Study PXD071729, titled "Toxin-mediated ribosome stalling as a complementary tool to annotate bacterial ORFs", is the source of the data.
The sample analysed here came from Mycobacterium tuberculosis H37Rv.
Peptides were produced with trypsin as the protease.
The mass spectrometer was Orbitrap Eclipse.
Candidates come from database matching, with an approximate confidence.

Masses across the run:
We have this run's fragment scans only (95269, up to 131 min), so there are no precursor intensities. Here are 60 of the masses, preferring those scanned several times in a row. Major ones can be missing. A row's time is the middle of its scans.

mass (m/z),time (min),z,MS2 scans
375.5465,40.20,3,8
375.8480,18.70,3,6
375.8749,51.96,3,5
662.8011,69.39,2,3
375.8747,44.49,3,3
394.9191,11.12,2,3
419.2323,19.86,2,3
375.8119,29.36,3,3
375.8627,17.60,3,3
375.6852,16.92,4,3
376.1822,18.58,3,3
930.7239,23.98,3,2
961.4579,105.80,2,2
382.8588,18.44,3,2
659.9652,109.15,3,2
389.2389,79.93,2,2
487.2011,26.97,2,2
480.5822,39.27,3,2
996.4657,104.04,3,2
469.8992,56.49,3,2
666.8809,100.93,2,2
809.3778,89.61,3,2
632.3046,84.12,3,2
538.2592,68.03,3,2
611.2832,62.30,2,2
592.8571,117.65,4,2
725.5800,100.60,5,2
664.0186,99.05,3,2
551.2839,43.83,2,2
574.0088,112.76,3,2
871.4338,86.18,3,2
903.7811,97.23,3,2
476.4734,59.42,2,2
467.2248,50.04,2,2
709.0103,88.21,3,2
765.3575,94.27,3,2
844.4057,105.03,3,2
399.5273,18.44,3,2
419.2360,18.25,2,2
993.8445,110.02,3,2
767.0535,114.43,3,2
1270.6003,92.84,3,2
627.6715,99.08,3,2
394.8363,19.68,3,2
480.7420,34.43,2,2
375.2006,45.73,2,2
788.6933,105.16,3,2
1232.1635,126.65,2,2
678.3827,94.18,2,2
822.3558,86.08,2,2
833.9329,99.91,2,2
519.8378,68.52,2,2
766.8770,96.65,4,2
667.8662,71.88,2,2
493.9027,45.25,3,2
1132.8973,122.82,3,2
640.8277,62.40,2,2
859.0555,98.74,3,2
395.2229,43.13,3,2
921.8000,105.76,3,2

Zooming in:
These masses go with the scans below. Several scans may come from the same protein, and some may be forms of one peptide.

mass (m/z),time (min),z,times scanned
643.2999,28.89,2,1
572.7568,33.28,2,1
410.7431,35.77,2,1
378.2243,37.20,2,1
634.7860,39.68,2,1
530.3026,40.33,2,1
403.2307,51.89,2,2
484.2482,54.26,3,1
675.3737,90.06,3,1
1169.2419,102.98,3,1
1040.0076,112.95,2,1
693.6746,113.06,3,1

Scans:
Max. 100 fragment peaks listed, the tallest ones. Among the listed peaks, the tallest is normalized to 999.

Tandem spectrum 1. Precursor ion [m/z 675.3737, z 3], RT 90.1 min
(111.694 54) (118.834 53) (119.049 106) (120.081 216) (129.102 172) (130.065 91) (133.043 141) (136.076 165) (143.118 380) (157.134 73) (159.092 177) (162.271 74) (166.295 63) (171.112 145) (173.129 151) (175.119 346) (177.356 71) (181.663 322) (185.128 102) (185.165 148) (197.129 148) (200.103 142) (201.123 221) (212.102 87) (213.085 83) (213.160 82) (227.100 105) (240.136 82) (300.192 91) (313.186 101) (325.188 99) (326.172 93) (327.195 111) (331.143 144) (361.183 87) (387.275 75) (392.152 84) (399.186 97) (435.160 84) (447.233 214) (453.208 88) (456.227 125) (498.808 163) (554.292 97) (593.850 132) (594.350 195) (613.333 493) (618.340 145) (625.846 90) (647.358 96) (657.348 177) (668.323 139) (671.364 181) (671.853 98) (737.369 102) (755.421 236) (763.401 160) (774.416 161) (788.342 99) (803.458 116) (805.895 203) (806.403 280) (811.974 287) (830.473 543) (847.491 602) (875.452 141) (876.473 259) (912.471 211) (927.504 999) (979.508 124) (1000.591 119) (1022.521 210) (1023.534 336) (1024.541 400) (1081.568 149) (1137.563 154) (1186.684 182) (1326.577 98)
Matched peaks:
| m/z | ion |
|---|---|
| 133.043 | imm. C(cam) |
| 143.118 | a2 |
| 171.112 | b2 |
| 175.119 | y1 |
| 331.143 | b3 |
| 387.275 | y3 |
| 671.364 | b6 |
| 755.421 | y14++ |
| 803.458 | y15-NH3++ |
| 811.974 | y15++ |
| 830.473 | y7 |
| 847.491 | y16++ |
| 927.504 | y17++ |
| 1000.591 | y9 |
| 1024.541 | b10 |
| 1081.568 | b11 |
Assignment: GIC(+57.02)ALRPGAQGISENIIVR (0.99)

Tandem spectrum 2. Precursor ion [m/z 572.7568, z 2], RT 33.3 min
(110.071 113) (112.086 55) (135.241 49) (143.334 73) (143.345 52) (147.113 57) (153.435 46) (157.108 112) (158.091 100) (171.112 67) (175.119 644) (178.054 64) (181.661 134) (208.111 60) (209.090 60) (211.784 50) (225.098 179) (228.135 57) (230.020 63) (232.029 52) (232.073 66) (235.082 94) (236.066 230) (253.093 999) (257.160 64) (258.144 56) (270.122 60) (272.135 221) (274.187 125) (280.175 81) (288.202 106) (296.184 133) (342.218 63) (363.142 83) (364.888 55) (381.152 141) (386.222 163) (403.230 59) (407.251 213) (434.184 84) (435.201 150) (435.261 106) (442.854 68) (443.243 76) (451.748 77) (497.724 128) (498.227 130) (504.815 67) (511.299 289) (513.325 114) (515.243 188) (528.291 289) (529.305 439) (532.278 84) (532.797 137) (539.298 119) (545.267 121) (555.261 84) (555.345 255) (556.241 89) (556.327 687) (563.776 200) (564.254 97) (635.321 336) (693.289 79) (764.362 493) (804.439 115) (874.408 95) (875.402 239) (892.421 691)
Matched peaks:
| m/z | ion |
|---|---|
| 110.071 | imm. H |
| 112.086 | imm. R-NH3 |
| 157.108 | y1-H2O |
| 158.091 | y1-NH3 |
| 175.119 | y1 |
| 225.098 | a2 |
| 235.082 | b2-H2O |
| 253.093 | b2 |
| 363.142 | b3-H2O |
| 381.152 | b3 |
| 435.201 | y3 |
| 515.243 | y8++ |
| 635.321 | y5 |
| 693.289 | b6-NH3 |
| 764.362 | y6 |
| 874.408 | y7-H2O |
| 875.402 | y7-NH3 |
| 892.421 | y7 |
Assignment: DHQESLMER (0.99)

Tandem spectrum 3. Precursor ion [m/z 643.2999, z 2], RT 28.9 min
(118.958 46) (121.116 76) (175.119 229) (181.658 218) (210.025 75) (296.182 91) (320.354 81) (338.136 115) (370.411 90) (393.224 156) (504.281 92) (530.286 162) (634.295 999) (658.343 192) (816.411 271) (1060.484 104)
Matched peaks:
| m/z | ion |
|---|---|
| 175.119 | y1 |
| 338.136 | b3-NH3 |
| 393.224 | y3 |
| 530.286 | y4 |
| 634.295 | prec-H2O++ |
| 658.343 | y5 |
| 816.411 | y7 |
| 1060.484 | y9 |
Assignment: QPEDGTQHFAR (0.99)

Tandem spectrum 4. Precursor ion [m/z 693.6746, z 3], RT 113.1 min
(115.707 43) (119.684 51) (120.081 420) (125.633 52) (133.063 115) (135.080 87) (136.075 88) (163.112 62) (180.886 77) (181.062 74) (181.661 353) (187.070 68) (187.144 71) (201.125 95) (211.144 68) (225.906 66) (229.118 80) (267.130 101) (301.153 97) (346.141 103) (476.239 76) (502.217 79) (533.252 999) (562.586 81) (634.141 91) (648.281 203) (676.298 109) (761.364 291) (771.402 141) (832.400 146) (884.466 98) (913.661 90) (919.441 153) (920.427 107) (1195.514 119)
Matched peaks:
| m/z | ion |
|---|---|
| 120.081 | imm. F |
| 187.144 | a2 |
| 201.125 | int LD-CO |
| 229.118 | int LD |
| 267.130 | y4++ |
| 301.153 | int TAQ |
| 533.252 | y4 |
| 648.281 | y5 |
| 761.364 | y6 |
| 771.402 | b7 |
| 832.400 | y7 |
| 884.466 | b8 |
| 919.441 | y8 |
Assignment: LTAQLDELFESALDPC(+57.02)TR (0.90)

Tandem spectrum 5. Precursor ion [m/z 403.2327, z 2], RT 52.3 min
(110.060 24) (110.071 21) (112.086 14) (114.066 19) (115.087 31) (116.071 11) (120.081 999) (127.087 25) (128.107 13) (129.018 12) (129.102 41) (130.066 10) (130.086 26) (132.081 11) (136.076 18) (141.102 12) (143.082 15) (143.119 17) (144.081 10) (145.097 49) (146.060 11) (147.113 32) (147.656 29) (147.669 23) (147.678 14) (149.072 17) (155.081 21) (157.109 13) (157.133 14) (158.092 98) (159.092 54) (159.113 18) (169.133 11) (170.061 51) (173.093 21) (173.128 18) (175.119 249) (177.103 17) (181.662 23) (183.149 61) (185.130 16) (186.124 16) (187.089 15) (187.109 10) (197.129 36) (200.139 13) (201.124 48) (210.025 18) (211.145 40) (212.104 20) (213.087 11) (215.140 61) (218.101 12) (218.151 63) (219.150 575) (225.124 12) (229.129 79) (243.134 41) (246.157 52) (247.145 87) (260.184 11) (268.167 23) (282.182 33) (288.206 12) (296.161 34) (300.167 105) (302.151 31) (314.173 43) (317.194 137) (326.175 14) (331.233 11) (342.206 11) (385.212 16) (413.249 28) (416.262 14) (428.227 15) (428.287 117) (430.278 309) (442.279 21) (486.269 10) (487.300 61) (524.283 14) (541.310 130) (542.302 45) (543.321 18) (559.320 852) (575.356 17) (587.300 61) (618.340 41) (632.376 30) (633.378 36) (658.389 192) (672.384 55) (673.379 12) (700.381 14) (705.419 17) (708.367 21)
Matched peaks:
| m/z | ion |
|---|---|
| 112.086 | imm. R-NH3 |
| 115.087 | int AA-CO |
| 120.081 | imm. F |
| 143.082 | int AA |
| 157.109 | y1-H2O |
| 157.133 | int LA-CO |
| 158.092 | y1-NH3 |
| 175.119 | y1 |
| 185.130 | int LA |
| 215.140 | int EL-CO |
| 219.150 | a2 |
| 225.124 | int EL-H2O |
| 229.129 | y2-NH3 |
| 243.134 | int EL |
| 246.157 | y2 |
| 247.145 | b2 |
| 296.161 | int ELA-H2O |
| 300.167 | y3-NH3 |
| 314.173 | int ELA |
| 317.194 | y3 |
| 385.212 | int ELAA |
| 413.249 | y4-NH3 |
| 430.278 | y4 |
| 541.310 | y5-H2O |
| 542.302 | b5-H2O |
| 559.320 | y5 |
| 658.389 | y6 |
Assignment: FVELAAR (0.99)
Probable second peptide in the scan: ATGFPIAK [z=2] - y1 147.113, b2 173.093, y2 218.151, y3 331.233, y4 428.287, y5 575.356, y6 632.376

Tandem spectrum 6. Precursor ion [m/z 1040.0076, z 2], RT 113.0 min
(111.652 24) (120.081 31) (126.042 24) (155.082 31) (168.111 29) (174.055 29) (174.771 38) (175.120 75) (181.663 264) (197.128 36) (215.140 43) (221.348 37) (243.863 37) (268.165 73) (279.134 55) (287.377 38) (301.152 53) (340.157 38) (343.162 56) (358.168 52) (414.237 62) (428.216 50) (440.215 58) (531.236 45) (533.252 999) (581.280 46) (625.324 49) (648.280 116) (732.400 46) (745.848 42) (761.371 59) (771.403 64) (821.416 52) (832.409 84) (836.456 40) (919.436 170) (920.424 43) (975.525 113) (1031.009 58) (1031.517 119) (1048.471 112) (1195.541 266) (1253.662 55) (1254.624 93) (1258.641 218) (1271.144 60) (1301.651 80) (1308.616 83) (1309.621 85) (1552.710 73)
The same neutral mass as scan 4, at another charge and at about the same time. The peaks in common include scan 4's b7, y4, y5, y6, y7 and y8.
Matched peaks:
| m/z | ion |
|---|---|
| 120.081 | imm. F |
| 175.120 | y1 |
| 197.128 | b2-H2O |
| 215.140 | b2 |
| 268.165 | b3-H2O |
| 301.152 | int TAQ |
| 414.237 | b4 |
| 428.216 | int AQLD |
| 533.252 | y4 |
| 625.324 | b6-NH3 |
| 648.280 | y5 |
| 761.371 | y6 |
| 771.403 | b7 |
| 832.409 | y7 |
| 919.436 | y8 |
| 1031.009 | prec-H2O++ |
| 1031.517 | prec-NH3++ |
| 1048.471 | y9 |
| 1195.541 | y10 |
| 1301.651 | b12-NH3 |
| 1308.616 | y11 |
| 1309.621 | y11 M+1 |
| 1552.710 | y13 |
Assignment: LTAQLDELFESALDPC(+57.02)TR (0.99)

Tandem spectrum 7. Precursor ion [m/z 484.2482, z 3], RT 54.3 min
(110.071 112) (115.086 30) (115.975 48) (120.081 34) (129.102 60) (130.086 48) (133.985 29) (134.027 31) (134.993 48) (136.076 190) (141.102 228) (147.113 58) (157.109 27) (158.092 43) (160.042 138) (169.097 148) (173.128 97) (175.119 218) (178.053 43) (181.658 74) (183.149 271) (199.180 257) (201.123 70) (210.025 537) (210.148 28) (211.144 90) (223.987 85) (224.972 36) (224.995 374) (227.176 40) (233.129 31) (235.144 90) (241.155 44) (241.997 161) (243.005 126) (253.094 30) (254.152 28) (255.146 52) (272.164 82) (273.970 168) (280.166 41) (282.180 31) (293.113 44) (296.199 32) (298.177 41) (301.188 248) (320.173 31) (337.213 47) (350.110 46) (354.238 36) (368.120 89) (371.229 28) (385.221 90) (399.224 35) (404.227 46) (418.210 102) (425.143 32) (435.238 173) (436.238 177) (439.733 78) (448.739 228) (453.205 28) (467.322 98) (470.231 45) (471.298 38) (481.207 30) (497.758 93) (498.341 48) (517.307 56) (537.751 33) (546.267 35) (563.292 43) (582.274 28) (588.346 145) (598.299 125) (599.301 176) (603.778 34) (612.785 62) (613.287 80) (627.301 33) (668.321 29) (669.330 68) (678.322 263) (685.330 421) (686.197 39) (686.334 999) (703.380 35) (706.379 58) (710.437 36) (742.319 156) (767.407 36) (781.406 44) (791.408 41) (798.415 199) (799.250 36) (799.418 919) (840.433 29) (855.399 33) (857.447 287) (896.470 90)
Matched peaks:
| m/z | ion |
|---|---|
| 110.071 | imm. H |
| 157.109 | y1-H2O |
| 158.092 | y1-NH3 |
| 175.119 | y1 |
| 199.180 | a2 |
| 227.176 | b2 |
| 368.120 | int DDH |
| 404.227 | y3 |
| 425.143 | int DDHG |
| 481.207 | int LDDH |
| 497.758 | y9++ |
| 517.307 | y4 |
| 546.267 | y10-H2O++ |
| 588.346 | y5 |
| 603.778 | y11-H2O++ |
| 612.785 | y11++ |
| 613.287 | y11++ M+1 |
| 669.330 | y12++ |
| 703.380 | y6 |
| 840.433 | y8-NH3 |
| 857.447 | y8 |
Assignment: LLDDHGPDALQTR (0.99)
Probable second peptide in the scan: APLSYPYR [z=2] - b2 169.097, b3 282.180, y3 435.238, y4 598.299, y5 685.330, y6 798.415

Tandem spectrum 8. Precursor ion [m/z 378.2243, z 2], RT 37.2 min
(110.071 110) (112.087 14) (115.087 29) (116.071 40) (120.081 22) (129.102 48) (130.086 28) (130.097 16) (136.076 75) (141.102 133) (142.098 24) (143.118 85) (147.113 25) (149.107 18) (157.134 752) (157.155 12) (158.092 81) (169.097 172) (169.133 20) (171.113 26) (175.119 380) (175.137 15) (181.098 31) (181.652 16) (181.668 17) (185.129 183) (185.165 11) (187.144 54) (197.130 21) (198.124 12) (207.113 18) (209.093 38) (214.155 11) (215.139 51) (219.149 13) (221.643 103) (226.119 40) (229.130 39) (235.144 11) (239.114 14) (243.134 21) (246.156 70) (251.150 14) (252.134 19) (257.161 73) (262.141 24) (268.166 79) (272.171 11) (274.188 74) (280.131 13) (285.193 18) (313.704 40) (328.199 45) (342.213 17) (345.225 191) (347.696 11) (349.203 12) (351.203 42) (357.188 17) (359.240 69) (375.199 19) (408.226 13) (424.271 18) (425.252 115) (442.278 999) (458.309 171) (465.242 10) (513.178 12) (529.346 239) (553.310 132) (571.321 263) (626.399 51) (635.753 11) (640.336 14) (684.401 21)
Matched peaks:
| m/z | ion |
|---|---|
| 112.087 | imm. R-NH3 |
| 141.102 | int PA-CO |
| 143.118 | int AV-CO |
| 157.134 | a2 |
| 158.092 | y1-NH3 |
| 169.097 | int PA |
| 171.113 | int AV |
| 175.119 | y1 |
| 185.129 | b2 |
| 215.139 | int LE-CO |
| 221.643 | y4++ |
| 243.134 | int LE |
| 257.161 | y2-NH3 |
| 268.166 | int PAV |
| 274.188 | y2 |
| 328.199 | y3-NH3 |
| 345.225 | y3 |
| 425.252 | y4-NH3 |
| 442.278 | y4 |
| 553.310 | y5-H2O |
| 571.321 | y5 |
| 684.401 | y6 |
Assignment: ALEPAVR (0.95)
Probable second peptide in the scan: GAPAVIAR [z=2] - b3 226.119, y2 246.156, y3 359.240, y4 458.309, y5 529.346, y6 626.399

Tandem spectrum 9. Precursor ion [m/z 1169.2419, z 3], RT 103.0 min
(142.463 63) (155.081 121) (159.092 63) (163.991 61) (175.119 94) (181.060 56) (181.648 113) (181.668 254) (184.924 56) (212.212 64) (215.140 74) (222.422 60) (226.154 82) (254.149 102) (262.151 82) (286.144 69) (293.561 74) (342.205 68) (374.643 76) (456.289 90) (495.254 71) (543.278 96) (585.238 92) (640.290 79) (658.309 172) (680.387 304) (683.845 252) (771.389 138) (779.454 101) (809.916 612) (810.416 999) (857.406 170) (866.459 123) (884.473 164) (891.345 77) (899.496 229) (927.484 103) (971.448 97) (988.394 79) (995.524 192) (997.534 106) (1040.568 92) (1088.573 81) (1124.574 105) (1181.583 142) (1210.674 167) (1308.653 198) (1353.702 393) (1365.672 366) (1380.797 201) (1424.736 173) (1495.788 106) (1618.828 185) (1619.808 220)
Matched peaks:
| m/z | ion |
|---|---|
| 175.119 | y1 |
| 254.149 | int PGV |
| 286.144 | b3 |
| 342.205 | int DLL |
| 495.254 | int PGVGPS |
| 543.278 | b6 |
| 640.290 | b7-H2O |
| 658.309 | b7 |
| 680.387 | y6 |
| 771.389 | b8 |
| 779.454 | y7 |
| 809.916 | y16++ |
| 810.416 | y16++ M+1 |
| 866.459 | y17++ |
| 884.473 | b9 |
| 995.524 | y9 |
| 1124.574 | y10 |
| 1308.653 | y12 |
| 1365.672 | y13 |
| 1424.736 | y27++ |
| 1618.828 | y16 |
Assignment: LGDTGVDLLLC(+57.02)DSTNAEIPGVGPSESEVGPTLHR (0.90)

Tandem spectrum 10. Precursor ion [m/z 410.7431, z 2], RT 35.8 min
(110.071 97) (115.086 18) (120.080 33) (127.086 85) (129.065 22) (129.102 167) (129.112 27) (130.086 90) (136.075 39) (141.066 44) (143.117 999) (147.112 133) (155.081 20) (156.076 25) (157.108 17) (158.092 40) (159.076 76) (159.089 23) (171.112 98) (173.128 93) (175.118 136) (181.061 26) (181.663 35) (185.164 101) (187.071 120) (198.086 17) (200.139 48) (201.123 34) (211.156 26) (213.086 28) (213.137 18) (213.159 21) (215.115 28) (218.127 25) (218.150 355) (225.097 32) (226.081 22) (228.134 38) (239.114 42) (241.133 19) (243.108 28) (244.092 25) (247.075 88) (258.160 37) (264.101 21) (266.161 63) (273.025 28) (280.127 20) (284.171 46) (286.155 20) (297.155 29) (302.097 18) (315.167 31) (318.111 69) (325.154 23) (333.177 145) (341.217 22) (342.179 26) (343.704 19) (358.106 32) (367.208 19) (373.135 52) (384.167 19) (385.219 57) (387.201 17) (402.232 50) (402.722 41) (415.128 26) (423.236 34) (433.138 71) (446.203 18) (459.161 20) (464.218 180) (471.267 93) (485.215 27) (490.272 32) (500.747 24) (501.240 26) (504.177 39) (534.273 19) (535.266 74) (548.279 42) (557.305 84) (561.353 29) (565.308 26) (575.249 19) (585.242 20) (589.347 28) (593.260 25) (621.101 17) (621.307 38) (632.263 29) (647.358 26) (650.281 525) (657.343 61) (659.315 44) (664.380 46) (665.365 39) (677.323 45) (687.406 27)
Matched peaks:
| m/z | ion |
|---|---|
| 120.080 | imm. F |
| 129.112 | a1 |
| 157.108 | y1-H2O |
| 158.092 | y1-NH3 |
| 175.118 | y1 |
| 215.115 | y2-NH3 |
| 402.232 | prec-NH3++ |
| 490.272 | b4 |
| 548.279 | y5-NH3 |
| 561.353 | a5 |
| 565.308 | y5 |
| 589.347 | b5 |
| 647.358 | y6-NH3 |
| 664.380 | y6 |
Assignment: RVSFVGR (0.90)
Probable second peptide in the scan: GLGEMDAK [z=2] - y1 147.112, b2 171.112, y2 218.150, b3 228.134, y3 333.177, y4 464.218, y5 593.260, y6 650.281

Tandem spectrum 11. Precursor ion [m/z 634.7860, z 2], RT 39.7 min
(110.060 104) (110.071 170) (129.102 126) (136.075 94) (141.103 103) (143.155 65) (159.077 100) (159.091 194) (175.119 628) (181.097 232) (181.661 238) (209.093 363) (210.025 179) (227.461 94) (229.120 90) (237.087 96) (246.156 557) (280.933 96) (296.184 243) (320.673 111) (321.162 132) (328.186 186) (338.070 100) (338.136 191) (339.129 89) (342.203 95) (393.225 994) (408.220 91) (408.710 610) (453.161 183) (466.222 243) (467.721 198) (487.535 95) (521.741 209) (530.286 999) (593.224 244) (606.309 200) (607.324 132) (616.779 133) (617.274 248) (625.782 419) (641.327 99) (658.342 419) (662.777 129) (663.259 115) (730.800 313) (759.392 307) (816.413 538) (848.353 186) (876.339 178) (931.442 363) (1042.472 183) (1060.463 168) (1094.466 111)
Against scan 3, the neutral mass is about 17.03 Da lighter. The peaks in common include that scan's y1, y3, y4, y5 and y7.
Matched peaks:
| m/z | ion |
|---|---|
| 110.071 | imm. H |
| 159.077 | int GT |
| 175.119 | y1 |
| 181.097 | a2 |
| 209.093 | b2 |
| 246.156 | y2 |
| 321.162 | y5-NH3++ |
| 338.136 | b3 |
| 393.225 | y3 |
| 408.710 | y7++ |
| 453.161 | b4 |
| 466.222 | y8++ |
| 521.741 | y9-H2O++ |
| 530.286 | y4 |
| 593.224 | b6-H2O |
| 625.782 | prec-H2O++ |
| 658.342 | y5 |
| 759.392 | y6 |
| 816.413 | y7 |
| 931.442 | y8 |
| 1042.472 | y9-H2O |
| 1094.466 | b10 |
Assignment: (-17.03)-QPEDGTQHFAR (0.99)

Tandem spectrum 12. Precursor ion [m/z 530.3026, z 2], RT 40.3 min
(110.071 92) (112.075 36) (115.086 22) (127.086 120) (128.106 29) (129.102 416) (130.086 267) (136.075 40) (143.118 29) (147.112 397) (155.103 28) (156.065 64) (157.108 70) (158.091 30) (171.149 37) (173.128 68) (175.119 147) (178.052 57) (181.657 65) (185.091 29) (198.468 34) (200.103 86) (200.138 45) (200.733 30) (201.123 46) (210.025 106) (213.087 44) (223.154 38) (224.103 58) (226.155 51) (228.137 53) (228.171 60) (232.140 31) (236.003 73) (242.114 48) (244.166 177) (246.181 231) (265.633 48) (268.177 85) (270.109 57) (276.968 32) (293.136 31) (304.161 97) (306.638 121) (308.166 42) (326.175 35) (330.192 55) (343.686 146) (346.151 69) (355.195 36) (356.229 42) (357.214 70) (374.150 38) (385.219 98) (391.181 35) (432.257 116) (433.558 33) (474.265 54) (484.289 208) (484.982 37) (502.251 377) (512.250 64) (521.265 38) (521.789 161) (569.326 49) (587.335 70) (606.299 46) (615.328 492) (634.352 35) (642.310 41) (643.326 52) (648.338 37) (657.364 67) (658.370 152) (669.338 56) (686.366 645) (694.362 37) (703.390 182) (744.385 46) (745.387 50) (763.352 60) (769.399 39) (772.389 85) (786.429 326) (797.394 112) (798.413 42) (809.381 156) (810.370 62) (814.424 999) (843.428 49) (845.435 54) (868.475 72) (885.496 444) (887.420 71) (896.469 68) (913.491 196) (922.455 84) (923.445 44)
Matched peaks:
| m/z | ion |
|---|---|
| 129.102 | y1-H2O |
| 130.086 | y1-NH3 |
| 147.112 | y1 |
| 200.103 | int AQ |
| 228.171 | y2-H2O |
| 246.181 | y2 |
| 308.166 | b5++ |
| 343.686 | b6++ |
| 356.229 | y3-H2O |
| 357.214 | y3-NH3 |
| 385.219 | b3 |
| 484.289 | b4 |
| 521.789 | prec-NH3++ |
| 587.335 | a5 |
| 615.328 | b5 |
| 658.370 | a6 |
| 669.338 | b6-NH3 |
| 686.366 | b6 |
| 786.429 | a7 |
| 797.394 | b7-NH3 |
| 814.424 | b7 |
| 885.496 | a8 |
| 896.469 | b8-NH3 |
| 913.491 | b8 |
Assignment: RVEVMAQVK (0.99)

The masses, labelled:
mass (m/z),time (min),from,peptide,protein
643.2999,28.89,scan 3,QPEDGTQHFAR,ppk
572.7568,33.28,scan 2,DHQESLMER,ppk
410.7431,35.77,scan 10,RVSFVGR,rnj
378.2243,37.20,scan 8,ALEPAVR,rnj
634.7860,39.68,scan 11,(-17.03)-QPEDGTQHFAR,ppk
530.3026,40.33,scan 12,RVEVMAQVK,ppk
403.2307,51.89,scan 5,FVELAAR,ppk (or a close relative)
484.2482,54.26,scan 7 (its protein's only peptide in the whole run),LLDDHGPDALQTR,Possible transcriptional regulatory protein (Probably TetR-family) (P96941) (rests on one peptide)
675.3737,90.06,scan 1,GIC(+57.02)ALRPGAQGISENIIVR,ppk
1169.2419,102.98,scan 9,LGDTGVDLLLC(+57.02)DSTNAEIPGVGPSESEVGPTLHR,rnj
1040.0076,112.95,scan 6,LTAQLDELFESALDPC(+57.02)TR,ppk
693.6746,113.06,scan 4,LTAQLDELFESALDPC(+57.02)TR,ppk

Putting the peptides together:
- Scans 1, 2, 3, 4, 5, 6, 11 and 12: 6 peptides of Polyphosphate kinase (ppk, P9WHV9). These scans cover residues 211-221, 231-237, 625-643, 679-687, 691-708 and 730-738 of its 742 residues. 1 of the peptides could also come from a close relative.
- Scans 8, 9 and 10: 3 peptides of Ribonuclease J (rnj, P9WGZ9). These scans cover residues 191-224, 258-264 and 503-509 of its 558 residues.